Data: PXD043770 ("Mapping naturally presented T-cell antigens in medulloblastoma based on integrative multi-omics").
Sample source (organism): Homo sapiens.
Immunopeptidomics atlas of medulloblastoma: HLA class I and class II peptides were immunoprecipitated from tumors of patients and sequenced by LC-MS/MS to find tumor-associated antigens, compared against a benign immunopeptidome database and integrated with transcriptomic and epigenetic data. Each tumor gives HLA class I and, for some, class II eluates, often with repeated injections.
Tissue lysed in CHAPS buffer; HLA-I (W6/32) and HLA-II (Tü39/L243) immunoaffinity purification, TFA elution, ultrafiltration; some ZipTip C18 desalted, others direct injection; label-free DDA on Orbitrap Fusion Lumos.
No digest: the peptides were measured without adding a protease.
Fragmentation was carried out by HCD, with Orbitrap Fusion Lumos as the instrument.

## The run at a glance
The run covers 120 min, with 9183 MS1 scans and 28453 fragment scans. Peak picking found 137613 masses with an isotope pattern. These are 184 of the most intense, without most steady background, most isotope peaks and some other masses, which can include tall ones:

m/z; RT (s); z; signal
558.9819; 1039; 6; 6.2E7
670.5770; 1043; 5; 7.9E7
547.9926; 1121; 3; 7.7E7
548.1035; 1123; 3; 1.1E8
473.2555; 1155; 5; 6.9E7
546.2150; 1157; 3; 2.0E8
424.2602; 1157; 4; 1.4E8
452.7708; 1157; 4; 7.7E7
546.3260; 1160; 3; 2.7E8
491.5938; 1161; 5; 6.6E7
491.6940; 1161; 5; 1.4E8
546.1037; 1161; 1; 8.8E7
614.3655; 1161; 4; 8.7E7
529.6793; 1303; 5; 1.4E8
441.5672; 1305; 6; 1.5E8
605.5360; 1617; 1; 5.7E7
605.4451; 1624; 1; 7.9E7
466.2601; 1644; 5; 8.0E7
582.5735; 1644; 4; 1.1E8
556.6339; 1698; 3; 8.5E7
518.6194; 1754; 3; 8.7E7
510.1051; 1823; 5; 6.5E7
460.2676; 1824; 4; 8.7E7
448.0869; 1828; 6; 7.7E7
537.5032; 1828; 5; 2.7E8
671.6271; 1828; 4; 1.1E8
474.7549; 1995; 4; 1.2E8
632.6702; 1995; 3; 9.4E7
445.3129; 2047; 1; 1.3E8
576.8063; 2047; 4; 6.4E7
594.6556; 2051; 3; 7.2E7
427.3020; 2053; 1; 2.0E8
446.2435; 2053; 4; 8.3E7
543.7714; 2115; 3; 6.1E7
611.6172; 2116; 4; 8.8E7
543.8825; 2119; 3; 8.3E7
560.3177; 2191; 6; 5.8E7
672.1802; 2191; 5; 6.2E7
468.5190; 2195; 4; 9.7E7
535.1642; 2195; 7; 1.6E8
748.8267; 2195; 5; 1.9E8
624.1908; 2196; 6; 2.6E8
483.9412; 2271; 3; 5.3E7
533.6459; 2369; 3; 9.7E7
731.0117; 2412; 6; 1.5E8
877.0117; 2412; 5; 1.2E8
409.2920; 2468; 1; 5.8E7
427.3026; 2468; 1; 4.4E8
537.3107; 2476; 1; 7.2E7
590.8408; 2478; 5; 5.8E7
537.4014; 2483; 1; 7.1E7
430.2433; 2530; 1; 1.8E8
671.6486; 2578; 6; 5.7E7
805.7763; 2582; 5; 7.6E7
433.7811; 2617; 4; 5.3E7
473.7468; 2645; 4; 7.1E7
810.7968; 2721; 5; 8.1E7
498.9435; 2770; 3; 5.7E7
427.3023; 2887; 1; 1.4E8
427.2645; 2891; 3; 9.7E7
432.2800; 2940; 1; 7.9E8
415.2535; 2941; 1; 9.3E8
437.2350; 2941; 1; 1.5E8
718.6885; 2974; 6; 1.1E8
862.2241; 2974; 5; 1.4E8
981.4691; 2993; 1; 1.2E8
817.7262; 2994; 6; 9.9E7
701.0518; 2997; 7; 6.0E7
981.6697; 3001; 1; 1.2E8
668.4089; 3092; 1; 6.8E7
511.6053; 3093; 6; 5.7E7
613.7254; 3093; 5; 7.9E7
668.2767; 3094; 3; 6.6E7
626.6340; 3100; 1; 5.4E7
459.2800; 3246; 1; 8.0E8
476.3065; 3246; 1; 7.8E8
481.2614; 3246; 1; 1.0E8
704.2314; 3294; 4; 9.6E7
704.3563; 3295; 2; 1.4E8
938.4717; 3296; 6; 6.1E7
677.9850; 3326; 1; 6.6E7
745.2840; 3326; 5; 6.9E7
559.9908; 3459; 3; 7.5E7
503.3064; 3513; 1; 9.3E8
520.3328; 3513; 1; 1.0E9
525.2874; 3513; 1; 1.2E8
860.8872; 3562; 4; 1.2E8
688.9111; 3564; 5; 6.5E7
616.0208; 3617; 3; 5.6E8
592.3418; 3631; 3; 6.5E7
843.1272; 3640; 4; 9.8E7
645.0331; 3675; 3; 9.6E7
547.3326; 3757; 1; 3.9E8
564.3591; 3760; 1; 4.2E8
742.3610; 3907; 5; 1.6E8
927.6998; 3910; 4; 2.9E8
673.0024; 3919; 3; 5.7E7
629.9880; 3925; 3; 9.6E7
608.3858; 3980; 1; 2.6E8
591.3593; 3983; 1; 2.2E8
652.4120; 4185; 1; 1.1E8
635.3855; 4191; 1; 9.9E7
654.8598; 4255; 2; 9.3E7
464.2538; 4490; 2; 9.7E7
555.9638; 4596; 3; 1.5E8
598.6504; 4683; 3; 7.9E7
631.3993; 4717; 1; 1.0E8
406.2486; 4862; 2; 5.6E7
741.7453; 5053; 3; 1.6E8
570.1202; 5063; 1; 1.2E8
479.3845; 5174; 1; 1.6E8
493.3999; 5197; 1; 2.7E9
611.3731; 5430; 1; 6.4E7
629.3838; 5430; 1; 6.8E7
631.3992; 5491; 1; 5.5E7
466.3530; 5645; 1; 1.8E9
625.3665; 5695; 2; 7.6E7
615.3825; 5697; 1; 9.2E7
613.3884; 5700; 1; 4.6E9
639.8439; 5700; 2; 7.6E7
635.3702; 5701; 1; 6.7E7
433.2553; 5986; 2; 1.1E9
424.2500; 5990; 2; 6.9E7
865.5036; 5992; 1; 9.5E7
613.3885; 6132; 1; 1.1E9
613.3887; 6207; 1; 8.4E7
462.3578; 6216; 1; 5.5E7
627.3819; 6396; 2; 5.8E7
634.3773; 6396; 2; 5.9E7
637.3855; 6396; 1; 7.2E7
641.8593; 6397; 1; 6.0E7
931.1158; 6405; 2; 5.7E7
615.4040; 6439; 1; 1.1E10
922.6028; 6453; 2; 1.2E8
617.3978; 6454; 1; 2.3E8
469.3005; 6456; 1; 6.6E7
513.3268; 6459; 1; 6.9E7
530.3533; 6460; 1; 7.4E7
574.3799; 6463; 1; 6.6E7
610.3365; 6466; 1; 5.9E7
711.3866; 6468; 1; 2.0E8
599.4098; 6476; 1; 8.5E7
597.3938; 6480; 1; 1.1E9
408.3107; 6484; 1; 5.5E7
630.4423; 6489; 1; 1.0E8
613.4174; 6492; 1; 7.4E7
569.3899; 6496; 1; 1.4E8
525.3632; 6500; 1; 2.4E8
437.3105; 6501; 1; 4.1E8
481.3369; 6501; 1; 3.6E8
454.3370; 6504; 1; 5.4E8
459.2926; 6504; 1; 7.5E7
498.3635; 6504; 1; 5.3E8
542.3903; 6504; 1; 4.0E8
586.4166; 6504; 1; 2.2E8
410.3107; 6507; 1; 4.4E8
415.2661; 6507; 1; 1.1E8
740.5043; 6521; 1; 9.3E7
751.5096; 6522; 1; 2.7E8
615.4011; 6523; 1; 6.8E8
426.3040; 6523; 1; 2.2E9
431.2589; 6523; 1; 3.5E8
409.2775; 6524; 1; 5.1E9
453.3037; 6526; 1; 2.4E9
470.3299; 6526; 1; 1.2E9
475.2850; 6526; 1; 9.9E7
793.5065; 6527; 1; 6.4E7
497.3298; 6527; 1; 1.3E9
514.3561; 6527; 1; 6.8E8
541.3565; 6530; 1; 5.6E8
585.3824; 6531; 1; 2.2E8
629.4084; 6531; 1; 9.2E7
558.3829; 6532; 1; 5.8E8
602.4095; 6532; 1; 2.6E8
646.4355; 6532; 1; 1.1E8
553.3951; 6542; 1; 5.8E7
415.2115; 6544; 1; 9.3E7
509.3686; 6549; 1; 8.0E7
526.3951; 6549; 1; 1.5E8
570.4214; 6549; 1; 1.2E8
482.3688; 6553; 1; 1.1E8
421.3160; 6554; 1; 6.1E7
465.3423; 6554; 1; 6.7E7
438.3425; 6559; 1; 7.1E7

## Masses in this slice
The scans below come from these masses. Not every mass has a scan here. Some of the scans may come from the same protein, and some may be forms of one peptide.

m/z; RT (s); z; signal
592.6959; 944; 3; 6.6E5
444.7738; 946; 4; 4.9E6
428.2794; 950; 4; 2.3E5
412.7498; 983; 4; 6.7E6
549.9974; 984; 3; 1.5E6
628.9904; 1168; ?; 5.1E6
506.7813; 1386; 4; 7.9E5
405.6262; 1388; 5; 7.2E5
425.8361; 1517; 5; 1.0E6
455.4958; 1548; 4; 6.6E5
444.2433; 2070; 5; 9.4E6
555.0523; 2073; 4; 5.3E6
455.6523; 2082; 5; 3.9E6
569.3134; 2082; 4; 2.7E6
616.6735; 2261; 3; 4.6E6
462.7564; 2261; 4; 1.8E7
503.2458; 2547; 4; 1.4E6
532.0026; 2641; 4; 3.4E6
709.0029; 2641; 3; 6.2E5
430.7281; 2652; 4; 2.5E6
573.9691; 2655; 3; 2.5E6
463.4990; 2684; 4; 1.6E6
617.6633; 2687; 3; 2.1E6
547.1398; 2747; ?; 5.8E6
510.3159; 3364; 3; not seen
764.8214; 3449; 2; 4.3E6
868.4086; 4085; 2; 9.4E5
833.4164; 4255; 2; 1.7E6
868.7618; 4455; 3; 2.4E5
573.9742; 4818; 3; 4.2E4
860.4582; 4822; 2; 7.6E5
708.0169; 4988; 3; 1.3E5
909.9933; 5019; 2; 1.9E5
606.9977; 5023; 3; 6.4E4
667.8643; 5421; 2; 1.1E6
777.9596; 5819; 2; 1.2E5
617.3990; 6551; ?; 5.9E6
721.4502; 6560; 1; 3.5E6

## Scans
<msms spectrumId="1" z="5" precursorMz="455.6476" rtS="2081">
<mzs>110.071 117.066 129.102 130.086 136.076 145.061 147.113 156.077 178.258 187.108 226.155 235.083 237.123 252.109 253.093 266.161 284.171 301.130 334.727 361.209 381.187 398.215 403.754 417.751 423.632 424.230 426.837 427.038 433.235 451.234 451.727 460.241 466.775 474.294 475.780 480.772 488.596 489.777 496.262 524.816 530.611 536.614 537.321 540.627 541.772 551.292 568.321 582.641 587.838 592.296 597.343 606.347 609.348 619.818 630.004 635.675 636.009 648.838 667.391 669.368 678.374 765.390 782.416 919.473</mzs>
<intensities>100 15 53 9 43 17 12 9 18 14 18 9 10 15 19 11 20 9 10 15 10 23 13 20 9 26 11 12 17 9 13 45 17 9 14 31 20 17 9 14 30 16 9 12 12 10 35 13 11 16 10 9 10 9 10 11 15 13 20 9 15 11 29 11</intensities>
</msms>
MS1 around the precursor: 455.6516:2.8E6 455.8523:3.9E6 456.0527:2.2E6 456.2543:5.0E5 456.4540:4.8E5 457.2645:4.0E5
Assignment: GSPKGNRPAILTYHDVGLNHK - confident
From: Protein NDRG4 (NDRG4, Q9ULP0)
Explained peaks: [(110.071, "Imm-H"), (117.066, "a(2)+"), (129.102, "y(1)-H2O+"), (130.086, "y(1)-NH3+"), (136.076, "Imm-Y"), (145.061, "b(2)+"), (147.113, "y(1)+"), (226.155, "int PK"), (252.109, "int NH"), (253.093, "int HD"), (266.161, "y(2)-H2O+"), (284.171, "y(2)+"), (301.130, "int YH"), (381.187, "y(3)-NH3+"), (398.215, "y(3)+"), (424.230, "b(9)-H2O++"), (426.837, "y(19)^5"), (427.038, "y(19)^5 isotope"), (433.235, "b(9)++"), (451.234, "y(8)-H2O++"), (451.727, "y(8)-NH3++"), (460.241, "y(8)++"), (480.772, "b(10)-H2O++"), (489.777, "b(10)++"), (536.614, "b(15)+++"), (541.772, "y(9)++"), (551.292, "y(5)-NH3+"), (568.321, "y(5)+"), (587.838, "b(12)-H2O++"), (592.296, "y(10)++"), (635.675, "y(17)+++"), (636.009, "y(17)+++ isotope"), (648.838, "y(11)++"), (667.391, "y(6)+"), (669.368, "b(13)-H2O++"), (678.374, "b(13)++"), (765.390, "y(7)-NH3+"), (782.416, "y(7)+"), (919.473, "y(8)+")]

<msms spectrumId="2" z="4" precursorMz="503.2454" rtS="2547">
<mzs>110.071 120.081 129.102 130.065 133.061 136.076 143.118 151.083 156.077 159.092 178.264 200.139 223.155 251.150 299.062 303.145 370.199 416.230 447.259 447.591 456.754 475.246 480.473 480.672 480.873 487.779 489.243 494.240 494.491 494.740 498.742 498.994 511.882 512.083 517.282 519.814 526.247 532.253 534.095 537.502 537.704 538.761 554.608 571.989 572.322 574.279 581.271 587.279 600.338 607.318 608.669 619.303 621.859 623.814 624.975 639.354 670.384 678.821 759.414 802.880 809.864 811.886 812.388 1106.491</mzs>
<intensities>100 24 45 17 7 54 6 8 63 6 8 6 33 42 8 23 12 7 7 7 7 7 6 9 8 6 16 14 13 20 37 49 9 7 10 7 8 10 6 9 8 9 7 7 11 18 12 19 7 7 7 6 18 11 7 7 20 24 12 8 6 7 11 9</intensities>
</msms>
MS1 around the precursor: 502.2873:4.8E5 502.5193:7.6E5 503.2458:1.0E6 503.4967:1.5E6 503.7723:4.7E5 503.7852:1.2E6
Assignment: HLHYIERYEDHTIFH - confident
From: Small ribosomal subunit protein uS5m (MRPS5, P82675)
Explained peaks: [(110.071, "Imm-H"), (120.081, "Imm-F"), (136.076, "Imm-Y"), (156.077, "y(1)+"), (223.155, "a(2)+"), (251.150, "b(2)+"), (303.145, "y(2)+"), (370.199, "b(3)-H2O+"), (416.230, "y(3)+"), (498.742, "precursor-H2O++++"), (498.994, "precursor-NH3++++"), (517.282, "y(4)+"), (532.253, "b(12)+++"), (587.279, "y(13)+++"), (624.975, "y(14)+++"), (678.821, "b(10)++"), (802.880, "y(12)-H2O++"), (811.886, "y(12)++"), (812.388, "y(12)++ isotope")]

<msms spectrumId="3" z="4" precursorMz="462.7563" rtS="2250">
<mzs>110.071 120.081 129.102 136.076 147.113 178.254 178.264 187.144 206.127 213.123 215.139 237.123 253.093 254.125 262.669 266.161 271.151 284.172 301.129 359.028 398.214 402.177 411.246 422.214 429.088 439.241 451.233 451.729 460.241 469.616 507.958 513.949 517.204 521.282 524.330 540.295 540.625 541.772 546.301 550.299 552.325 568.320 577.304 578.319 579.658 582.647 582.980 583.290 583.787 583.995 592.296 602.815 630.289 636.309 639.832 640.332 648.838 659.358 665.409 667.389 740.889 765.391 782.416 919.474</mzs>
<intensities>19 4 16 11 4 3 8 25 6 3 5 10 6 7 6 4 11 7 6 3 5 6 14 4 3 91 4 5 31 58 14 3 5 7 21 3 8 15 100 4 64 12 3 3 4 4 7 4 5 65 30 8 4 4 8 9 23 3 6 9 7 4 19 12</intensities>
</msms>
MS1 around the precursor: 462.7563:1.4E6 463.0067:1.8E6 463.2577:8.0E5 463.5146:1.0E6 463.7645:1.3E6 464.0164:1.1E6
Against scan 1, this peptide measures about 426.21 Da lighter. The peaks in common include that scan's y(5)+, y(6)+, y(7)+, y(8)+, y(8)++, y(9)++, y(10)++ and y(11)++.
Assignment: NRPAILTYHDVGLNHK - probable
From: Protein NDRG4 (NDRG4, Q9ULP0)
Explained peaks: [(110.071, "Imm-H"), (129.102, "y(1)-H2O+"), (136.076, "Imm-Y"), (147.113, "y(1)+"), (187.144, "int LT-CO"), (215.139, "int LT"), (253.093, "int HD"), (254.125, "b(2)-NH3+"), (266.161, "y(2)-H2O+"), (271.151, "b(2)+"), (284.172, "y(2)+"), (301.129, "int YH"), (398.214, "y(3)+"), (402.177, "int TYH"), (411.246, "a(4)+"), (422.214, "b(4)-NH3+"), (439.241, "b(4)+"), (451.233, "y(8)-H2O++"), (451.729, "y(8)-NH3++"), (460.241, "y(8)++"), (517.204, "int TYHD"), (524.330, "a(5)+"), (541.772, "y(9)++"), (552.325, "b(5)+"), (568.320, "y(5)+"), (583.290, "y(10)-H2O++"), (583.787, "y(10)-NH3++"), (592.296, "y(10)++"), (639.832, "y(11)-H2O++"), (640.332, "y(11)-H2O++ isotope"), (648.838, "y(11)++"), (665.409, "b(6)+"), (667.389, "y(6)+"), (765.391, "y(7)-NH3+"), (782.416, "y(7)+"), (919.474, "y(8)+")]

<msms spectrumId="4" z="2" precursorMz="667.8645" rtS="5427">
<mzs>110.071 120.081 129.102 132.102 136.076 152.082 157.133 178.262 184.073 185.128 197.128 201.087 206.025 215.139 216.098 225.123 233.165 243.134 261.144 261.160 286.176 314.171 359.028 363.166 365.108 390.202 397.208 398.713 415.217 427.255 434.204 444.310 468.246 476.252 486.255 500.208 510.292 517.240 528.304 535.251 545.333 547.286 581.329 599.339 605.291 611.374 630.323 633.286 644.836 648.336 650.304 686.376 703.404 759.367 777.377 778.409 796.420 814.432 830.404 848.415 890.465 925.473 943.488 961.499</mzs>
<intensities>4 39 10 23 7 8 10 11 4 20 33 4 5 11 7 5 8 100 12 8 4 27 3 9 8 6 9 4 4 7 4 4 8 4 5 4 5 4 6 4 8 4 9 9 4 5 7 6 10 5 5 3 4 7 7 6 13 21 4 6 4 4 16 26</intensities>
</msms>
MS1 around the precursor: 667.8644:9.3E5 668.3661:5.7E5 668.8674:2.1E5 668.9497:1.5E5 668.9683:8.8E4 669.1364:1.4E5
Assignment: LAELTASQFLEI - confident
From: Calretinin (CALB2, P22676)
Explained peaks: [(120.081, "Imm-F"), (132.102, "y(1)+"), (157.133, "a(2)+"), (185.128, "b(2)+"), (197.128, "int LT-H2O"), (201.087, "int AE"), (215.139, "int LT"), (216.098, "int SQ"), (233.165, "int FL-CO"), (243.134, "y(2)-H2O+"), (261.144, "y(2)+"), (261.160, "int FL"), (286.176, "a(3)+"), (314.171, "b(3)+"), (363.166, "int SQF"), (390.202, "int FLE"), (415.217, "int AELT"), (427.255, "b(4)+"), (434.204, "int ASQF"), (476.252, "int SQFL"), (510.292, "b(5)-H2O+"), (528.304, "b(5)+"), (581.329, "b(6)-H2O+"), (599.339, "b(6)+"), (686.376, "b(7)+"), (796.420, "b(8)-H2O+"), (814.432, "b(8)+"), (890.465, "y(8)-H2O+"), (943.488, "b(9)-H2O+"), (961.499, "b(9)+")]

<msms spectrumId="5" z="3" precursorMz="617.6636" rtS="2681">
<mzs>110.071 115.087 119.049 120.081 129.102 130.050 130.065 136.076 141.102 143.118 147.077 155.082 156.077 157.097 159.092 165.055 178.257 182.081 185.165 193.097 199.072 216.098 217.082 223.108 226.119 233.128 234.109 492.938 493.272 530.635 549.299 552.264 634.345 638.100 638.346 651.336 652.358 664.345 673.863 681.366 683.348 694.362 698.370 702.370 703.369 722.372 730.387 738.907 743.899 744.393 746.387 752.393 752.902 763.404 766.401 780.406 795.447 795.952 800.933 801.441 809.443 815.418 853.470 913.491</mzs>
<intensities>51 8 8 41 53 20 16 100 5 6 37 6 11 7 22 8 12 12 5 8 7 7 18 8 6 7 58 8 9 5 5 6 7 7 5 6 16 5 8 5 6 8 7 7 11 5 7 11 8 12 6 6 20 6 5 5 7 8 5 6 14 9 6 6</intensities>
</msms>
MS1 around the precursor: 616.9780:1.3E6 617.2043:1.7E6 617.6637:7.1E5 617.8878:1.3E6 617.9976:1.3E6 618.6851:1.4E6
Assignment: EARKLWEYKNSVISQ - probable
From: Leucine--tRNA ligase, mitochondrial (LARS2, Q15031)
Explained peaks: [(130.050, "y(1)-NH3+"), (136.076, "Imm-Y"), (147.077, "y(1)+"), (159.092, "Imm-W"), (216.098, "y(2)-H2O+"), (217.082, "y(2)-NH3+"), (234.109, "y(2)+"), (651.336, "b(10)-NH3++"), (694.362, "b(11)-H2O++"), (703.369, "b(11)++"), (743.899, "b(12)-H2O++"), (744.393, "b(12)-NH3++"), (752.902, "b(12)++"), (800.933, "b(13)-NH3++"), (801.441, "b(13)-NH3++ isotope"), (809.443, "b(13)++"), (913.491, "b(7)+")]

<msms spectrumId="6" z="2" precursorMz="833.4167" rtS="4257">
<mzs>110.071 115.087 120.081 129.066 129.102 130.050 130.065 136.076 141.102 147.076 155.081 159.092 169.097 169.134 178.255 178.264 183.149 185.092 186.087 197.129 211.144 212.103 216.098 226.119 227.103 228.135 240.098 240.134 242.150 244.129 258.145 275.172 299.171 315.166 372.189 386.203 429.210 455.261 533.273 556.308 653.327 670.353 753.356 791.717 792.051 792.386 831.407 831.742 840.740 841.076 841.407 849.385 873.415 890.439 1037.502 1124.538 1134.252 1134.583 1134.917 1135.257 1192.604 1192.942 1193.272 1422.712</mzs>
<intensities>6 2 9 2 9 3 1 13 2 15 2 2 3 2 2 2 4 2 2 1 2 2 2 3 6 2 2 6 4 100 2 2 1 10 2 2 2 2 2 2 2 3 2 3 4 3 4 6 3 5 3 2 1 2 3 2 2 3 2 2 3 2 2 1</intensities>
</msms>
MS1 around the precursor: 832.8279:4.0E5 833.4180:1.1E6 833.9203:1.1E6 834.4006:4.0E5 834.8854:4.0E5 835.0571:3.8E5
Assignment: GSLQFGYNTGVINAPQ - confident
From: Solute carrier family 2, facilitated glucose transporter member 1 (SLC2A1, P11166)
Explained peaks: [(120.081, "Imm-F"), (129.066, "y(1)-H2O+"), (130.050, "y(1)-NH3+"), (136.076, "Imm-Y"), (141.102, "int AP-CO"), (147.076, "y(1)+"), (169.097, "int AP"), (186.087, "int NA"), (216.098, "int NT"), (226.119, "y(2)-H2O+"), (227.103, "y(2)-NH3+"), (228.135, "int IN"), (240.134, "b(3)-H2O+"), (242.150, "int LQ"), (244.129, "y(2)+"), (258.145, "b(3)+"), (299.171, "int INA"), (315.166, "y(3)+"), (372.189, "int NTGV"), (386.203, "b(4)+"), (429.210, "y(4)+"), (533.273, "b(5)+"), (753.356, "b(7)+"), (849.385, "b(8)-H2O+"), (1124.538, "b(11)+"), (1422.712, "b(14)+")]

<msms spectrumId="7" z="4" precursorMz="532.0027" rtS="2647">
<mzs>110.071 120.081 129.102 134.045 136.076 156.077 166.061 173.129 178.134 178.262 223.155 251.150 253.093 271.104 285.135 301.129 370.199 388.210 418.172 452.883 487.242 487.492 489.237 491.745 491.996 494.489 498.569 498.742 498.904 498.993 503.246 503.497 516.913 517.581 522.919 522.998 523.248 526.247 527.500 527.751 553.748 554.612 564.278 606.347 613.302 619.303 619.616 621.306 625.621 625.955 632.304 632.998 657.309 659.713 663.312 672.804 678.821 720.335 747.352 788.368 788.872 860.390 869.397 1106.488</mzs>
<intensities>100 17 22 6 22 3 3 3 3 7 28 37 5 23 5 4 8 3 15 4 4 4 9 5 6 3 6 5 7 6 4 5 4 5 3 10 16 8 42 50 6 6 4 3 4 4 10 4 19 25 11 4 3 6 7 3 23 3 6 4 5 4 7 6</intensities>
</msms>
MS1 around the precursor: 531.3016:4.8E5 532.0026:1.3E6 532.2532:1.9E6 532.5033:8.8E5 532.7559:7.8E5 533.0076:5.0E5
Against scan 2, the neutral mass is about 115.03 Da heavier. Shared peaks include that scan's b(2)+ and b(10)++. Shifted by that mass, divided by the ion's charge: that scan's y(1)+ to 271.104 (y(2)+ here), y(2)+ to 418.172 (y(3)+ here), y(4)+ to 632.304 (y(5)+ here), y(12)++ to 869.397 (y(13)++ here), y(13)+++ to 625.621 (y(14)+++ here).
Assignment: HLHYIERYEDHTIFHD - confident
From: Small ribosomal subunit protein uS5m (MRPS5, P82675)
Explained peaks: [(110.071, "Imm-H"), (120.081, "Imm-F"), (134.045, "y(1)+"), (136.076, "Imm-Y"), (223.155, "a(2)+"), (251.150, "b(2)+"), (253.093, "y(2)-H2O+"), (271.104, "y(2)+"), (285.135, "int FH"), (301.129, "int HY"), (370.199, "b(3)-H2O+"), (388.210, "b(3)+"), (418.172, "y(3)+"), (452.883, "b(10)+++"), (498.569, "b(11)+++"), (498.904, "b(11)+++ isotope"), (527.500, "precursor-H2O++++"), (527.751, "precursor-NH3++++"), (621.306, "b(9)++"), (625.621, "y(14)+++"), (625.955, "y(14)+++ isotope"), (632.304, "y(5)+"), (663.312, "y(15)+++"), (678.821, "b(10)++"), (747.352, "b(11)++"), (788.872, "b(12)-H2O++"), (860.390, "y(13)-H2O++"), (869.397, "y(13)++")]

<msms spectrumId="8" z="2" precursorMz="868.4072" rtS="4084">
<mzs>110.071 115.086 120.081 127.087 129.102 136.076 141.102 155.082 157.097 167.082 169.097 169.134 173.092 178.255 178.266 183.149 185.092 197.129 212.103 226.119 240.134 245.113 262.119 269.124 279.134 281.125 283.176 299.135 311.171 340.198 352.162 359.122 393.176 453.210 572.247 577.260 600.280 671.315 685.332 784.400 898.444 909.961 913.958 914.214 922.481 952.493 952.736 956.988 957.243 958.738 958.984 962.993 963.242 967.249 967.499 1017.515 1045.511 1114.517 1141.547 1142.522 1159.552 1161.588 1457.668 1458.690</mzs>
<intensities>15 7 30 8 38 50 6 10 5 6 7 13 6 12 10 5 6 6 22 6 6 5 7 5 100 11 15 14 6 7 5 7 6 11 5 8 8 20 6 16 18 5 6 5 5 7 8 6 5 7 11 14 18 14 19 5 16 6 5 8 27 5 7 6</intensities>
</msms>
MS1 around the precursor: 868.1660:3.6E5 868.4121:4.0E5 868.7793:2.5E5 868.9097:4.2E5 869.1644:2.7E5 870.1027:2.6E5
Assignment: VSHEFALNFNPSNPY - confident
From: Copine-1 (CPNE1, Q99829)
Explained peaks: [(110.071, "Imm-H"), (120.081, "Imm-F"), (136.076, "Imm-Y"), (157.097, "int PS-CO"), (167.082, "int PS-H2O"), (169.097, "b(2)-H2O+"), (185.092, "int PS"), (212.103, "int NP"), (262.119, "int NF"), (279.134, "y(2)+"), (281.125, "int NPS-H2O"), (299.135, "int NPS"), (393.176, "y(3)+"), (453.210, "b(4)+"), (577.260, "y(5)+"), (600.280, "b(5)+"), (671.315, "b(6)+"), (784.400, "b(7)+"), (898.444, "b(8)+"), (1017.515, "a(9)+"), (1045.511, "b(9)+"), (1141.547, "b(10)-H2O+"), (1142.522, "b(10)-NH3+"), (1159.552, "b(10)+"), (1457.668, "b(13)+")]

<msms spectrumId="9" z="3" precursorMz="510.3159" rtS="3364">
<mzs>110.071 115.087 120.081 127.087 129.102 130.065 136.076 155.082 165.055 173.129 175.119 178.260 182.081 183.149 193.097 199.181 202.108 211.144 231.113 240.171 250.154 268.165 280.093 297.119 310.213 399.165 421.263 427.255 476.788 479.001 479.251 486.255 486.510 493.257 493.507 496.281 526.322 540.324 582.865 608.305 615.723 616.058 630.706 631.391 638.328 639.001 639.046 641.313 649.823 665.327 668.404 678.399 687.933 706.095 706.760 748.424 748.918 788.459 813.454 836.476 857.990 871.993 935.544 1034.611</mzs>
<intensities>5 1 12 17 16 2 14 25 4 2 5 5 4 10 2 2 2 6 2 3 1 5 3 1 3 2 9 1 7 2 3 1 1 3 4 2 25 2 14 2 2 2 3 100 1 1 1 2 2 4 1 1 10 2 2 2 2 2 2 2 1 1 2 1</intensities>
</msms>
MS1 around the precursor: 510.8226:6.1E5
Assignment: GPLPIVVASPRGPLR - confident
From: Small ribosomal subunit protein uS5m (MRPS5, P82675)
Explained peaks: [(127.087, "a(2)+"), (155.082, "b(2)+"), (175.119, "y(1)+"), (183.149, "int PL-CO"), (211.144, "int PL"), (240.171, "a(3)+"), (250.154, "b(3)-H2O+"), (268.165, "b(3)+"), (310.213, "int PIV"), (421.263, "y(12)+++"), (427.255, "y(8)++"), (476.788, "y(9)++"), (526.322, "y(10)++"), (582.865, "y(11)++"), (631.391, "y(12)++"), (678.399, "y(6)-NH3+"), (687.933, "y(13)++"), (836.476, "y(8)-NH3+"), (935.544, "y(9)-NH3+"), (1034.611, "y(10)-NH3+")]

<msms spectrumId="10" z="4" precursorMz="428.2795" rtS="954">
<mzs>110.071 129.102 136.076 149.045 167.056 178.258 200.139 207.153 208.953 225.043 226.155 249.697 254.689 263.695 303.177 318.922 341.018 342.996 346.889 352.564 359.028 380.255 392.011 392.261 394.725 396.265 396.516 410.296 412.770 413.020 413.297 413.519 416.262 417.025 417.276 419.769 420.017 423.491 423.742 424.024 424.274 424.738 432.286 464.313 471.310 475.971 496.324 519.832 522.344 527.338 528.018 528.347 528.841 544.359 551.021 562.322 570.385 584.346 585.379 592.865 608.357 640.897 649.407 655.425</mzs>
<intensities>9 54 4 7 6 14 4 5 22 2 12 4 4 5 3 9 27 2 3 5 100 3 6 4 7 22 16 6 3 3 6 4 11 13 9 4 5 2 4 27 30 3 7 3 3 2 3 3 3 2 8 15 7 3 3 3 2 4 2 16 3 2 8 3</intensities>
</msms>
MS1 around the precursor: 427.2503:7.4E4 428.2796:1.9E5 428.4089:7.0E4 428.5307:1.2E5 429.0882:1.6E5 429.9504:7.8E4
Assignment: RKKIEKRNLKLRQ - confident
From: ATP-dependent RNA helicase DDX18 (DDX18, Q9NVP1)
Explained peaks: [(207.153, "b(3)++"), (254.689, "b(4)-H2O++"), (263.695, "b(4)++"), (303.177, "y(2)+"), (352.564, "y(8)+++"), (392.261, "b(6)++"), (413.297, "b(3)+"), (416.262, "y(3)+"), (424.024, "precursor-NH3++++"), (424.274, "precursor-NH3++++ isotope"), (432.286, "b(10)+++"), (475.971, "y(11)+++"), (519.832, "y(8)-NH3++"), (527.338, "b(8)++"), (528.347, "y(8)++"), (544.359, "y(4)+"), (584.346, "y(9)-NH3++"), (592.865, "y(9)++"), (640.897, "y(10)-NH3++"), (649.407, "y(10)++"), (655.425, "b(5)+")]

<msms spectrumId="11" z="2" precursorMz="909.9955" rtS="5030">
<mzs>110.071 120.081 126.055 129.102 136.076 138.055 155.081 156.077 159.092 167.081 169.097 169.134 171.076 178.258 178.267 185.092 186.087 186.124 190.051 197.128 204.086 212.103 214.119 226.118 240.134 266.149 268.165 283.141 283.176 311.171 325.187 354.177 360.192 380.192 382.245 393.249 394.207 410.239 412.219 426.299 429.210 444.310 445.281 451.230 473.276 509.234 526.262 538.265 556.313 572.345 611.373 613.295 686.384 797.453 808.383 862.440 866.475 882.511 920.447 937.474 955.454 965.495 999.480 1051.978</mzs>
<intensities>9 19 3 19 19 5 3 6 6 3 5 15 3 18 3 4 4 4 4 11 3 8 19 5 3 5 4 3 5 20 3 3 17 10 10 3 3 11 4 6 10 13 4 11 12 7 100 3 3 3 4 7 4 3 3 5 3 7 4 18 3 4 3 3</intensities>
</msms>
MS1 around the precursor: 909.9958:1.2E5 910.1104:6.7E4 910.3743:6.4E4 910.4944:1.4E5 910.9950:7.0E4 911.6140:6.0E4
Assignment: VNPVPVYIPNLSPPANAG - probable
From: Zinc finger protein 532 (ZNF532, Q9HCE3)
Explained peaks: [(136.076, "Imm-Y"), (167.081, "int SP-H2O"), (169.097, "int PA"), (169.134, "int PV-CO"), (185.092, "int SP"), (186.087, "int AN"), (186.124, "a(2)+"), (197.128, "int PV"), (212.103, "int NP"), (214.119, "b(2)+"), (266.149, "int PPA"), (283.141, "int PAN"), (283.176, "a(3)+"), (311.171, "b(3)+"), (325.187, "int IPN"), (354.177, "int PANA"), (360.192, "int PVY"), (380.192, "int PPAN"), (382.245, "a(4)+"), (393.249, "int PVPV"), (410.239, "b(4)+"), (412.219, "int PNLS"), (429.210, "y(5)+"), (451.230, "int PPANA"), (473.276, "int PVYI"), (509.234, "y(6)-NH3+"), (526.262, "y(6)+"), (556.313, "int PVPVY"), (613.295, "y(7)+"), (882.511, "b(8)+"), (920.447, "y(10)-NH3+"), (937.474, "y(10)+")]

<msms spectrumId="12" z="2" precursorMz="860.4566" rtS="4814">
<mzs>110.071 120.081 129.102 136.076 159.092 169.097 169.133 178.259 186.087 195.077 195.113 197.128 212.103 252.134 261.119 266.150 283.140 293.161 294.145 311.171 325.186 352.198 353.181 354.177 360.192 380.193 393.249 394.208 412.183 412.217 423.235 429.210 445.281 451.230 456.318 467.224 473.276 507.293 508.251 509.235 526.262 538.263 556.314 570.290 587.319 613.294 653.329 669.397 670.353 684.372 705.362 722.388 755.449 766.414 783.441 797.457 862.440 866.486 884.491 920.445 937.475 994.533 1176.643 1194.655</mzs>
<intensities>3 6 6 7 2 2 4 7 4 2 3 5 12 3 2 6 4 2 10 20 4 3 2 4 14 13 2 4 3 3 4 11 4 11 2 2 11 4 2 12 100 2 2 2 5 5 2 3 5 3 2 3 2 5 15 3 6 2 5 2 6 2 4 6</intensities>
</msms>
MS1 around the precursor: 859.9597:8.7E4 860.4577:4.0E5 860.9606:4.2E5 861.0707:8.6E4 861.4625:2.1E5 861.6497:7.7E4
Compared with scan 11, the neutral mass is about 99.08 Da lighter. The peaks in common include scan 11's y(5)+, y(6)+, y(7)+ and y(10)+. Moved by the same mass: scan 11's b(8)+ to 783.441 (b(7)+ here).
Assignment: NPVPVYIPNLSPPANAG - confident
From: Zinc finger protein 532 (ZNF532, Q9HCE3)
Explained peaks: [(136.076, "Imm-Y"), (169.097, "int PA"), (169.133, "int PV-CO"), (186.087, "int AN"), (195.077, "b(2)-NH3+"), (195.113, "int PP"), (197.128, "int PV"), (212.103, "b(2)+"), (261.119, "y(3)+"), (266.150, "int PPA"), (283.140, "int PAN"), (293.161, "b(3)-H2O+"), (294.145, "b(3)-NH3+"), (311.171, "b(3)+"), (325.186, "int IPN"), (353.181, "int SPPA"), (354.177, "int PANA"), (360.192, "int PVY"), (380.193, "int PPAN"), (393.249, "int PVPV"), (412.183, "y(5)-NH3+"), (412.217, "int PNLS"), (429.210, "y(5)+"), (451.230, "int PPANA"), (473.276, "int PVYI"), (507.293, "b(5)+"), (509.235, "y(6)-NH3+"), (526.262, "y(6)+"), (556.314, "int PVPVY"), (613.294, "y(7)+"), (653.329, "b(6)-NH3+"), (669.397, "int PVPVYI"), (670.353, "b(6)+"), (684.372, "int PVYIPN"), (755.449, "a(7)+"), (766.414, "b(7)-NH3+"), (783.441, "b(7)+"), (920.445, "y(10)-NH3+"), (937.475, "y(10)+"), (994.533, "b(9)+"), (1176.643, "b(11)-H2O+"), (1194.655, "b(11)+")]

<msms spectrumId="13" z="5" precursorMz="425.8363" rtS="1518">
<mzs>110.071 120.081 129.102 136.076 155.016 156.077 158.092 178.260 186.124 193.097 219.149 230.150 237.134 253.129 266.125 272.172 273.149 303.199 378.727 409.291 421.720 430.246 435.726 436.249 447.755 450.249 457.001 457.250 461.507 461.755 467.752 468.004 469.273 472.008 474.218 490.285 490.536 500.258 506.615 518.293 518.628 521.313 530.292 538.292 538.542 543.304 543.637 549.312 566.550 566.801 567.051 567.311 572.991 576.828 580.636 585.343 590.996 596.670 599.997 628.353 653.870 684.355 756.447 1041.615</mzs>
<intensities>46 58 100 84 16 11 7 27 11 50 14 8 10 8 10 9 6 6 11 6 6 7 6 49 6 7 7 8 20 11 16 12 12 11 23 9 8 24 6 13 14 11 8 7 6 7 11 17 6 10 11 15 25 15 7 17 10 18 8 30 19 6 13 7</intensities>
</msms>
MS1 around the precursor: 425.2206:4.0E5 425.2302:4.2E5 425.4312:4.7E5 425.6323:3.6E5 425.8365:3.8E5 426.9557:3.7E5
Assignment: TKEDVFVHQTAIKKNNPR - confident
From: Y-box-binding protein 1 (YBX1, P67809) (or a close relative)
Explained peaks: [(110.071, "Imm-H"), (120.081, "Imm-F"), (158.092, "y(1)-NH3+"), (230.150, "b(2)+"), (272.172, "y(2)+"), (378.727, "y(6)++"), (436.249, "y(11)+++"), (469.273, "y(12)+++"), (474.218, "b(4)+"), (500.258, "y(4)+"), (518.293, "y(13)+++"), (518.628, "y(13)+++ isotope"), (521.313, "y(9)++"), (576.828, "y(10)-NH3++"), (585.343, "y(10)++"), (628.353, "y(5)+"), (653.870, "y(11)++"), (756.447, "y(6)+"), (1041.615, "y(9)+")]

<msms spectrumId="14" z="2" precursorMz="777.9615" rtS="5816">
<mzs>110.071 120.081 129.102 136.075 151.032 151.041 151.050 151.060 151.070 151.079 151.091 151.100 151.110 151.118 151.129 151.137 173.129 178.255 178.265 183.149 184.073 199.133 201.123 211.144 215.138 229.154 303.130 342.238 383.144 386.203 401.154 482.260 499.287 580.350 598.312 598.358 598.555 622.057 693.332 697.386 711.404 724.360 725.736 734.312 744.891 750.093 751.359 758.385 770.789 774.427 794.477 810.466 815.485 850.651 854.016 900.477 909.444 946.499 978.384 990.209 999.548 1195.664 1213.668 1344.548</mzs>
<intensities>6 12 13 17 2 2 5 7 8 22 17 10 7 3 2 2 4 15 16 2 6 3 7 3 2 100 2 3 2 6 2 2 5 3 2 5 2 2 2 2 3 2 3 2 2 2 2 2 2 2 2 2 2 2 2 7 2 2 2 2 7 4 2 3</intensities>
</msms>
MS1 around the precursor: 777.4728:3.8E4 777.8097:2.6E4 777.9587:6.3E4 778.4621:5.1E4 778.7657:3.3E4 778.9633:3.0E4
Assignment: SLGQIVSSQVLTLPL - confident
From: Copine-1 (CPNE1, Q99829)
Explained peaks: [(173.129, "a(2)+"), (201.123, "b(2)+"), (211.144, "y(2)-H2O+"), (229.154, "y(2)+"), (303.130, "int SSQ"), (342.238, "y(3)+"), (386.203, "b(4)+"), (482.260, "b(5)-NH3+"), (499.287, "b(5)+"), (580.350, "b(6)-H2O+"), (598.358, "b(6)+"), (900.477, "b(9)+"), (999.548, "b(10)+"), (1195.664, "b(12)-H2O+"), (1213.668, "b(12)+")]

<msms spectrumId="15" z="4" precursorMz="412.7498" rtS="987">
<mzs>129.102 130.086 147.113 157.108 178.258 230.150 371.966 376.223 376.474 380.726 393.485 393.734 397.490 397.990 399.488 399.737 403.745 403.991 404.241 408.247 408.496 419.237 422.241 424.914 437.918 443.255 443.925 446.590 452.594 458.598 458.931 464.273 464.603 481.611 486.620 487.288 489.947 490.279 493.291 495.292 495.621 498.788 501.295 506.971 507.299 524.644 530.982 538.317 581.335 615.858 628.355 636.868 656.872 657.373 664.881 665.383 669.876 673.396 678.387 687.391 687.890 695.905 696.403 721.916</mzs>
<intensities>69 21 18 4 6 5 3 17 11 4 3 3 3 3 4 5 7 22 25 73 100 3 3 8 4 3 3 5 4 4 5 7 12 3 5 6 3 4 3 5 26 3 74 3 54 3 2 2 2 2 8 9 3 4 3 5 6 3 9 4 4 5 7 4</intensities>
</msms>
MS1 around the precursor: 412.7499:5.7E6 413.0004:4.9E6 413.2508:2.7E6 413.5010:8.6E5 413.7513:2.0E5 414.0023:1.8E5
Assignment: RRWMVRKMKTKK - probable
From: U3 small nucleolar RNA-associated protein NOL7 (NOL7, Q9UMY1)
Explained peaks: [(129.102, "y(1)-H2O+"), (130.086, "y(1)-NH3+"), (147.113, "y(1)+"), (157.108, "b(2)++"), (230.150, "int KT"), (408.247, "precursor-H2O++++"), (408.496, "precursor-NH3++++"), (424.914, "b(9)+++"), (443.255, "b(6)++"), (458.598, "b(10)+++"), (458.931, "b(10)+++ isotope"), (498.788, "b(7)-NH3++"), (501.295, "b(11)+++"), (507.299, "b(7)++"), (628.355, "b(9)-NH3++"), (636.868, "b(9)++"), (678.387, "b(10)-H2O++"), (687.391, "b(10)++"), (687.890, "b(10)++ isotope")]

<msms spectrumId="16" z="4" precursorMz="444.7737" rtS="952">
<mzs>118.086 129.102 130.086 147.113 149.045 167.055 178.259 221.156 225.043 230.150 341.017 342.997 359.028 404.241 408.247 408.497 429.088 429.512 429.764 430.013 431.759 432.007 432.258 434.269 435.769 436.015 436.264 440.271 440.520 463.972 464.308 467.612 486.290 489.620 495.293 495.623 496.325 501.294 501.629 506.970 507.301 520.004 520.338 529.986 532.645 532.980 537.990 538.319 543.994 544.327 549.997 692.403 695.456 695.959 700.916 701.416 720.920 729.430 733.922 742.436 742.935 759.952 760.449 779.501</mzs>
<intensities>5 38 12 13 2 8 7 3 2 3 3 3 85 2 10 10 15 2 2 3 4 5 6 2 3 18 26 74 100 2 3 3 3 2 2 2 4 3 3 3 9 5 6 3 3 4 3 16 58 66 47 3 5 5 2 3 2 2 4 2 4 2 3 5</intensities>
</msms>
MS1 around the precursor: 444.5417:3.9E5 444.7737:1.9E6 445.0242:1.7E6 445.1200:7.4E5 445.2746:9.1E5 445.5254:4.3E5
Against scan 15, this peptide measures about 128.10 Da heavier. The peaks in common include scan 15's y(1)+. Moved by the same mass, divided by the ion's charge: that scan's b(2)++ to 221.156 (b(3)++ here), b(6)++ to 507.301 (b(7)++ here), b(9)++ to 700.916 (b(10)++ here), b(9)+++ to 467.612 (b(10)+++ here), b(10)+++ to 501.294 (b(11)+++ here).
Assignment: KRRWMVRKMKTKK - probable
From: U3 small nucleolar RNA-associated protein NOL7 (NOL7, Q9UMY1)
Explained peaks: [(129.102, "y(1)-H2O+"), (130.086, "y(1)-NH3+"), (147.113, "y(1)+"), (221.156, "b(3)++"), (230.150, "int KT"), (440.271, "precursor-H2O++++"), (440.520, "precursor-NH3++++"), (467.612, "b(10)+++"), (501.294, "b(11)+++"), (501.629, "b(11)+++ isotope"), (507.301, "b(7)++"), (543.994, "b(12)+++"), (544.327, "b(12)+++ isotope"), (549.997, "y(12)+++"), (692.403, "b(10)-NH3++"), (700.916, "b(10)++"), (701.416, "b(10)++ isotope"), (742.436, "b(11)-H2O++"), (742.935, "b(11)-H2O++ isotope")]

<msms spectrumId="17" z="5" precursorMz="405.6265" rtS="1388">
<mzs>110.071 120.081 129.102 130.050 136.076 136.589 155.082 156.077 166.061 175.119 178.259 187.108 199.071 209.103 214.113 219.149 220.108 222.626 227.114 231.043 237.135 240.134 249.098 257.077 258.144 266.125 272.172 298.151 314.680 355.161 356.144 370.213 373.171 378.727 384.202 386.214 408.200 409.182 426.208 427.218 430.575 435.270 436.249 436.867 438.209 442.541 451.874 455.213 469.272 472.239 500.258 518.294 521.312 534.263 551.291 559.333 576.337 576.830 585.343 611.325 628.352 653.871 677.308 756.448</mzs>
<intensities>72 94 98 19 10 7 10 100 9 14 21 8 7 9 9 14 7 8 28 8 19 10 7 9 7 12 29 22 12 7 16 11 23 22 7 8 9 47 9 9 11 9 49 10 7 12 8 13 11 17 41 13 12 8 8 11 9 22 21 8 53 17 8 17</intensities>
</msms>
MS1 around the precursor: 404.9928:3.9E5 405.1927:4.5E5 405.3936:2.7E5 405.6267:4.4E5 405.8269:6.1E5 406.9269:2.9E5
Against scan 13, the neutral mass is about 101.05 Da lighter. The peaks in common include that scan's y(6)+, y(6)++, y(9)++, y(10)++, y(11)++, y(11)+++, y(12)+++ and y(13)+++. Moved by the same mass: scan 13's b(4)+ to 373.171 (b(3)+ here).
Assignment: KEDVFVHQTAIKKNNPR - confident
From: Y-box-binding protein 1 (YBX1, P67809) (or a close relative)
Explained peaks: [(110.071, "Imm-H"), (120.081, "Imm-F"), (136.589, "y(2)++"), (175.119, "y(1)+"), (237.135, "int VH"), (240.134, "b(2)-H2O+"), (258.144, "b(2)+"), (266.125, "int HQ"), (272.172, "y(2)+"), (314.680, "y(5)++"), (355.161, "b(3)-H2O+"), (356.144, "b(3)-NH3+"), (370.213, "y(6)-NH3++"), (373.171, "b(3)+"), (378.727, "y(6)++"), (384.202, "int FVH"), (386.214, "y(3)+"), (435.270, "y(7)++"), (436.249, "y(11)+++"), (438.209, "int HQTA"), (455.213, "b(4)-NH3+"), (469.272, "y(12)+++"), (472.239, "b(4)+"), (500.258, "y(4)+"), (518.294, "y(13)+++"), (521.312, "y(9)++"), (534.263, "b(9)-NH3++"), (576.337, "y(10)-H2O++"), (576.830, "y(10)-NH3++"), (585.343, "y(10)++"), (611.325, "y(5)-NH3+"), (628.352, "y(5)+"), (653.871, "y(11)++"), (756.448, "y(6)+")]

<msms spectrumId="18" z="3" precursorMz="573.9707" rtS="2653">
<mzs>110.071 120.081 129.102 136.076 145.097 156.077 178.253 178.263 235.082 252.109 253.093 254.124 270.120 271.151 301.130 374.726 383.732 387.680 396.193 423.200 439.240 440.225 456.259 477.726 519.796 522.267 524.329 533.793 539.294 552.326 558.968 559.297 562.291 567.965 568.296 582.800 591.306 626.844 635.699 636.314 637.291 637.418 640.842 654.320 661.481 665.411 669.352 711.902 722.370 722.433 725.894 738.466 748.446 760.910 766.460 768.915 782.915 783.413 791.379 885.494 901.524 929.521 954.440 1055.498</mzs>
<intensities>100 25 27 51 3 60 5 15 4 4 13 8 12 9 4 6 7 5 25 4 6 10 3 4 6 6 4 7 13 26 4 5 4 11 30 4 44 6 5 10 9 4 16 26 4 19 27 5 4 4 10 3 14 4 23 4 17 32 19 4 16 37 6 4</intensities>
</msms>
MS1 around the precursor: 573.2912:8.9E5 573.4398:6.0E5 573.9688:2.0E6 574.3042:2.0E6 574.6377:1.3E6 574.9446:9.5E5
Compared with scan 3, the neutral mass is about 128.11 Da lighter. Recurring here: that scan's b(2)+, b(4)+, b(5)+ and b(6)+. Shifted by that mass, divided by the ion's charge: scan 3's y(5)+ to 440.225 (y(4)+ here), y(6)+ to 539.294 (y(5)+ here), y(7)+ to 654.320 (y(6)+ here), y(8)+ to 791.379 (y(7)+ here), y(8)++ to 396.193 (y(7)++ here).
Assignment: NRPAILTYHDVGLNH - confident
From: Protein NDRG4 (NDRG4, Q9ULP0)
Explained peaks: [(110.071, "Imm-H"), (136.076, "Imm-Y"), (156.077, "y(1)+"), (252.109, "y(2)-H2O+"), (253.093, "y(2)-NH3+"), (254.124, "b(2)-NH3+"), (270.120, "y(2)+"), (271.151, "b(2)+"), (301.130, "int YH"), (374.726, "b(7)-H2O++"), (383.732, "b(7)++"), (387.680, "y(7)-NH3++"), (396.193, "y(7)++"), (423.200, "y(4)-NH3+"), (439.240, "b(4)+"), (440.225, "y(4)+"), (456.259, "b(8)-H2O++"), (477.726, "y(8)++"), (522.267, "y(5)-NH3+"), (524.329, "a(5)+"), (533.793, "b(9)++"), (539.294, "y(5)+"), (552.326, "b(5)+"), (567.965, "precursor-H2O+++"), (568.296, "precursor-NH3+++"), (591.306, "b(10)++"), (636.314, "y(6)-H2O+"), (637.291, "y(6)-NH3+"), (637.418, "a(6)+"), (640.842, "b(11)++"), (654.320, "y(6)+"), (665.411, "b(6)+"), (669.352, "b(12)++"), (725.894, "b(13)++"), (738.466, "a(7)+"), (748.446, "b(7)-H2O+"), (766.460, "b(7)+"), (782.915, "b(14)++"), (783.413, "b(14)++ isotope"), (791.379, "y(7)+"), (901.524, "a(8)+"), (929.521, "b(8)+"), (954.440, "y(8)+"), (1055.498, "y(9)+")]

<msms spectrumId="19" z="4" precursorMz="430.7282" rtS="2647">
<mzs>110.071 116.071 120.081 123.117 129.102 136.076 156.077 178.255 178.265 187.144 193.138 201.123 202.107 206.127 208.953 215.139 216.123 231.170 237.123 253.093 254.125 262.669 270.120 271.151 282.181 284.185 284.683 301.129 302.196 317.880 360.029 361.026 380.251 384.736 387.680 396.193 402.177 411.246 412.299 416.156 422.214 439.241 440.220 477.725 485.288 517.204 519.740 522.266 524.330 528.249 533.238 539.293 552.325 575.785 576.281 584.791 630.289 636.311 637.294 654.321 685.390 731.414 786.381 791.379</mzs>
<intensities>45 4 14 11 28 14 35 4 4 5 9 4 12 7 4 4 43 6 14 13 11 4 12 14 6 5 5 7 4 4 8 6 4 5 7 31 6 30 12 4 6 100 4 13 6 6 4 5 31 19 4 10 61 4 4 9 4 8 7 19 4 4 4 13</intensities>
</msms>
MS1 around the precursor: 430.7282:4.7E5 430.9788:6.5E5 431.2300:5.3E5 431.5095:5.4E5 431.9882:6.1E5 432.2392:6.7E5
Same neutral mass as scan 18, at another charge and at about the same time. The peaks in common include that scan's y(1)+, y(2)+, y(4)+, y(5)+, y(6)+, y(7)+, y(7)++ and y(8)++.
Assignment: NRPAILTYHDVGLNH - confident
From: Protein NDRG4 (NDRG4, Q9ULP0)
Explained peaks: [(110.071, "Imm-H"), (136.076, "Imm-Y"), (156.077, "y(1)+"), (187.144, "int LT-CO"), (215.139, "int LT"), (253.093, "y(2)-NH3+"), (254.125, "b(2)-NH3+"), (270.120, "y(2)+"), (271.151, "b(2)+"), (282.181, "int PAI"), (301.129, "int YH"), (387.680, "y(7)-NH3++"), (396.193, "y(7)++"), (402.177, "int TYH"), (411.246, "a(4)+"), (416.156, "int YHD"), (422.214, "b(4)-NH3+"), (439.241, "b(4)+"), (440.220, "y(4)+"), (477.725, "y(8)++"), (517.204, "int TYHD"), (519.740, "y(9)-NH3++"), (522.266, "y(5)-NH3+"), (524.330, "a(5)+"), (528.249, "y(9)++"), (539.293, "y(5)+"), (552.325, "b(5)+"), (575.785, "y(10)-H2O++"), (576.281, "y(10)-NH3++"), (584.791, "y(10)++"), (636.311, "y(6)-H2O+"), (637.294, "y(6)-NH3+"), (654.321, "y(6)+"), (791.379, "y(7)+")]

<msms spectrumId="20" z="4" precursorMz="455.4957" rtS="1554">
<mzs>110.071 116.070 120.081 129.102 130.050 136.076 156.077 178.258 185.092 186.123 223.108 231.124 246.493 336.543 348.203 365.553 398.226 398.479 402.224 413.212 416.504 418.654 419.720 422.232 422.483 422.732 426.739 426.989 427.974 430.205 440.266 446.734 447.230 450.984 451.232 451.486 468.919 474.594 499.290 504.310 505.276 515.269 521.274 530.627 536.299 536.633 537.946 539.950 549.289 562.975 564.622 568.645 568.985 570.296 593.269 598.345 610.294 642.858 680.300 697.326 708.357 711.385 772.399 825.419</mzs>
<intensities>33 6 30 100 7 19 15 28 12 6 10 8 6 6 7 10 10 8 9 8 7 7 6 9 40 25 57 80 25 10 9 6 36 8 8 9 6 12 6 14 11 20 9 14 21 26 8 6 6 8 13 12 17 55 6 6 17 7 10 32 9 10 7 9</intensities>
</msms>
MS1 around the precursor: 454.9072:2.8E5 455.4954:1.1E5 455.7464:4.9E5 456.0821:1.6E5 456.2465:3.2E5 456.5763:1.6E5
Assignment: DPGKHFKAIKSYARSN - confident
From: Protocadherin Fat 2 (FAT2, Q9NYQ8)
Explained peaks: [(110.071, "Imm-H"), (120.081, "Imm-F"), (136.076, "Imm-Y"), (185.092, "a(2)+"), (413.212, "y(7)++"), (426.739, "y(15)++++"), (426.989, "y(15)++++ isotope"), (430.205, "y(4)-NH3+"), (447.230, "y(4)+"), (451.232, "precursor-NH3++++"), (451.486, "precursor-NH3++++ isotope"), (474.594, "y(12)+++"), (505.276, "y(9)++"), (536.299, "y(14)+++"), (536.633, "y(14)+++ isotope"), (562.975, "b(15)+++"), (568.645, "y(15)+++"), (593.269, "y(5)-NH3+"), (610.294, "y(5)+"), (642.858, "y(11)++"), (680.300, "y(6)-NH3+"), (697.326, "y(6)+"), (711.385, "y(12)++"), (825.419, "y(7)+")]

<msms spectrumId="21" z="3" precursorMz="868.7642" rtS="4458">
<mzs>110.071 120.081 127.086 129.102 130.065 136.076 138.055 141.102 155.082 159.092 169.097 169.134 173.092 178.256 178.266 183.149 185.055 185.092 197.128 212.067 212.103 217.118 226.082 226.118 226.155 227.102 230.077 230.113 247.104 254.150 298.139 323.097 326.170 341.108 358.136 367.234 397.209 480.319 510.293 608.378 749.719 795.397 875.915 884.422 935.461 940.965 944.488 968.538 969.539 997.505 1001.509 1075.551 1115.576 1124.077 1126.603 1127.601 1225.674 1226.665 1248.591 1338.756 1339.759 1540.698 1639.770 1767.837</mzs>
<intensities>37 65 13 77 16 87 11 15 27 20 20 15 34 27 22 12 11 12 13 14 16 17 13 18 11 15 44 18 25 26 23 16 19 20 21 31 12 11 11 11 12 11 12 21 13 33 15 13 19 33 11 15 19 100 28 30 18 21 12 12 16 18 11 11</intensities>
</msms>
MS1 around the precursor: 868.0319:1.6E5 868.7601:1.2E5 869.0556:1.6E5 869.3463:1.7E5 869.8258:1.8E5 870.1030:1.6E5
Assignment: DNQPGVLIQVYEGERAMTKDNNL - probable
From: Heat shock 70 kDa protein 1-like (HSPA1L, P34931) (or a close relative)
Explained peaks: [(136.076, "Imm-Y"), (212.067, "b(2)-H2O+"), (230.077, "b(2)+"), (254.150, "int PGV"), (341.108, "b(3)-NH3+"), (358.136, "b(3)+"), (367.234, "int PGVL"), (480.319, "int PGVLI"), (608.378, "int PGVLIQ"), (749.719, "y(20)+++"), (875.915, "y(15)-NH3++"), (884.422, "y(15)++"), (940.965, "y(16)++"), (997.505, "y(17)++"), (1075.551, "y(19)++"), (1124.077, "y(20)++"), (1248.591, "y(11)+"), (1540.698, "y(13)+"), (1639.770, "y(14)+"), (1767.837, "y(15)+")]

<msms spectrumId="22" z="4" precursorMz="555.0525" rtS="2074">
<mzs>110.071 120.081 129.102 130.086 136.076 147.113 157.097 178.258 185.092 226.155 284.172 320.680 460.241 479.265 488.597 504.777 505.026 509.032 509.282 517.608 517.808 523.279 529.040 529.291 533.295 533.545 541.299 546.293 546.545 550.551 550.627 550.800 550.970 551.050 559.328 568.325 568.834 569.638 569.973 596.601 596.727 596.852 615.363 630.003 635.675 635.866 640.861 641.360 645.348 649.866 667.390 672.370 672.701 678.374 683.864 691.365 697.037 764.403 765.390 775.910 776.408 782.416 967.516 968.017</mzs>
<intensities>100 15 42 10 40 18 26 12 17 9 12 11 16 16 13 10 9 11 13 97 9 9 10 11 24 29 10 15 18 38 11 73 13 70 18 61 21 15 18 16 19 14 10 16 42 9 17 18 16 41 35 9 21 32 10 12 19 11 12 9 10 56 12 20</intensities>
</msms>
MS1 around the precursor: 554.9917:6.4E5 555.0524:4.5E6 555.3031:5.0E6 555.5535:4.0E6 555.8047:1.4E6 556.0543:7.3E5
Relative to scan 1, this peptide measures about 57.02 Da lighter. Recurring here: that scan's y(1)+, y(2)+, y(5)+, y(6)+, y(7)+, y(8)++ and y(17)+++. Moved by the same mass, divided by the ion's charge: scan 1's b(13)++ to 649.866 (b(12)++ here), b(15)+++ to 517.608 (b(14)+++ here).
Assignment: SPKGNRPAILTYHDVGLNHK - confident
From: Protein NDRG4 (NDRG4, Q9ULP0)
Explained peaks: [(110.071, "Imm-H"), (129.102, "y(1)-H2O+"), (130.086, "y(1)-NH3+"), (136.076, "Imm-Y"), (147.113, "y(1)+"), (157.097, "b(3)++"), (185.092, "b(2)+"), (226.155, "int PK"), (284.172, "y(2)+"), (320.680, "b(6)++"), (460.241, "y(8)++"), (479.265, "b(13)+++"), (509.032, "y(18)++++"), (509.282, "y(18)++++ isotope"), (517.608, "b(14)+++"), (517.808, "b(10)++"), (533.295, "y(19)++++"), (533.545, "y(19)++++ isotope"), (550.551, "precursor-H2O++++"), (550.627, "b(15)+++"), (550.800, "precursor-NH3++++"), (551.050, "precursor-NH3++++ isotope"), (559.328, "b(11)-H2O++"), (568.325, "y(5)+"), (569.638, "b(16)+++"), (569.973, "b(16)+++ isotope"), (635.675, "y(17)+++"), (640.861, "b(12)-H2O++"), (641.360, "b(12)-H2O++ isotope"), (645.348, "b(18)+++"), (649.866, "b(12)++"), (667.390, "y(6)+"), (678.374, "y(18)+++"), (764.403, "y(7)-H2O+"), (765.390, "y(7)-NH3+"), (775.910, "b(14)++"), (776.408, "b(14)++ isotope"), (782.416, "y(7)+"), (967.516, "b(18)++"), (968.017, "b(18)++ isotope")]

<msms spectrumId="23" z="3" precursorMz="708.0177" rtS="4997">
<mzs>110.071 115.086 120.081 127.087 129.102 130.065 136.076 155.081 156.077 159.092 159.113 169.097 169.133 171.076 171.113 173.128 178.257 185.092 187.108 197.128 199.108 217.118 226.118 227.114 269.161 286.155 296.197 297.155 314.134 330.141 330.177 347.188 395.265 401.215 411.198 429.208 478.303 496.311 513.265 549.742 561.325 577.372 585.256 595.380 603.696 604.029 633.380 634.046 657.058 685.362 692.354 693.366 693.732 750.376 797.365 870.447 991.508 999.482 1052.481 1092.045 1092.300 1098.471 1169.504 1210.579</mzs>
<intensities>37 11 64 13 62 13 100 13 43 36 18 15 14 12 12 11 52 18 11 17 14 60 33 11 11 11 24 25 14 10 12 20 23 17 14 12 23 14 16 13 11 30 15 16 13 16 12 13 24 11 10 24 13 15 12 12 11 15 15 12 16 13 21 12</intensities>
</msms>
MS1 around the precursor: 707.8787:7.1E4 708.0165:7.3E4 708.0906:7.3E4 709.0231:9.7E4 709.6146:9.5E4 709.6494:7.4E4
Assignment: SPGATGSFTYEAVELVPAGAPT - possible
From: Phosphatidylinositol-3,5-bisphosphate 3-phosphatase MTMR14 (MTMR14, Q8NCE2), if the peptide is right
Explained peaks: [(120.081, "Imm-F"), (136.076, "Imm-Y"), (185.092, "b(2)+"), (199.108, "y(2)-H2O+"), (217.118, "y(2)+"), (226.118, "int PGA"), (297.155, "int PAGA"), (513.265, "y(6)+"), (1098.471, "b(11)+"), (1169.504, "b(12)+")]

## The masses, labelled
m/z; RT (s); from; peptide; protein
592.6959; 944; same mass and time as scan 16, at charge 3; KRRWMVRKMKTKK; NOL7
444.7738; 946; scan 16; KRRWMVRKMKTKK; NOL7
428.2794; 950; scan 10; RKKIEKRNLKLRQ; DDX18
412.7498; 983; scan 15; RRWMVRKMKTKK; NOL7
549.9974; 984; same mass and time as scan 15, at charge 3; RRWMVRKMKTKK; NOL7
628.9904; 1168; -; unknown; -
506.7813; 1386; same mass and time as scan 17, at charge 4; KEDVFVHQTAIKKNNPR; YBX1 (or a close relative)
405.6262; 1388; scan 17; KEDVFVHQTAIKKNNPR; YBX1 (or a close relative)
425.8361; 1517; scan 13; TKEDVFVHQTAIKKNNPR; YBX1 (or a close relative)
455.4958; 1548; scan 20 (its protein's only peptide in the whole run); DPGKHFKAIKSYARSN; FAT2 (rests on one peptide)
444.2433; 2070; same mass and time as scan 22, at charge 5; SPKGNRPAILTYHDVGLNHK; NDRG4
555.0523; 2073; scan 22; SPKGNRPAILTYHDVGLNHK; NDRG4
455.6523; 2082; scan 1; GSPKGNRPAILTYHDVGLNHK; NDRG4
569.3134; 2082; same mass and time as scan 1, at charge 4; GSPKGNRPAILTYHDVGLNHK; NDRG4
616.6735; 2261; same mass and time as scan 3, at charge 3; NRPAILTYHDVGLNHK; NDRG4
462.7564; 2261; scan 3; NRPAILTYHDVGLNHK; NDRG4
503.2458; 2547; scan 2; HLHYIERYEDHTIFH; MRPS5
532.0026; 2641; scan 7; HLHYIERYEDHTIFHD; MRPS5
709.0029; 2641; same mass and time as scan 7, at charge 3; HLHYIERYEDHTIFHD; MRPS5
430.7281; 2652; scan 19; NRPAILTYHDVGLNH; NDRG4
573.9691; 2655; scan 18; NRPAILTYHDVGLNH; NDRG4
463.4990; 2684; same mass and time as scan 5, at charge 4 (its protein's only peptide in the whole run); EARKLWEYKNSVISQ; LARS2 (rests on one peptide)
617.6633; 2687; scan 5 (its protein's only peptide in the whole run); EARKLWEYKNSVISQ; LARS2 (rests on one peptide)
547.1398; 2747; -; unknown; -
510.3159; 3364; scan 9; GPLPIVVASPRGPLR; MRPS5
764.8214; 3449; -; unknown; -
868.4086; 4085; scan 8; VSHEFALNFNPSNPY; CPNE1
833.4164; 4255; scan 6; GSLQFGYNTGVINAPQ; SLC2A1
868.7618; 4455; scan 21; DNQPGVLIQVYEGERAMTKDNNL; HSPA1L (or a close relative)
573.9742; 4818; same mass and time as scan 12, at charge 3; NPVPVYIPNLSPPANAG; ZNF532
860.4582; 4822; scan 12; NPVPVYIPNLSPPANAG; ZNF532
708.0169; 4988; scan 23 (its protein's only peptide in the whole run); SPGATGSFTYEAVELVPAGAPT (uncertain); MTMR14, if the peptide is right (rests on one peptide)
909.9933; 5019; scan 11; VNPVPVYIPNLSPPANAG; ZNF532
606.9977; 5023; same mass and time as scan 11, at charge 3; VNPVPVYIPNLSPPANAG; ZNF532
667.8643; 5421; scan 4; LAELTASQFLEI; CALB2
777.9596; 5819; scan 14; SLGQIVSSQVLTLPL; CPNE1
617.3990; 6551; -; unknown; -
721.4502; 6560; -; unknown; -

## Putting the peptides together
- Scans 1, 3, 18, 19 and 22: 4 peptides of Protein NDRG4 (NDRG4, Q9ULP0). These scans cover residues 24-44 of its 352 residues.
- Scans 2, 7 and 9: 3 peptides of Small ribosomal subunit protein uS5m (MRPS5, P82675). These scans cover residues 278-293 and 378-392 of its 430 residues.
- Scans 8 and 14: 2 peptides of Copine-1 (CPNE1, Q99829). These scans cover residues 100-114 and 351-365 of its 537 residues.
- Scans 11 and 12: 2 peptides of Zinc finger protein 532 (ZNF532, Q9HCE3). These scans cover residues 591-608 of its 1301 residues.
- Scans 13 and 17: 2 peptides of Y-box-binding protein 1 (YBX1, P67809). These scans cover residues 80-97 of its 324 residues. Each could also come from a close relative.
- Scans 15 and 16: 2 peptides of U3 small nucleolar RNA-associated protein NOL7 (NOL7, Q9UMY1). These scans cover residues 245-257 of its 257 residues.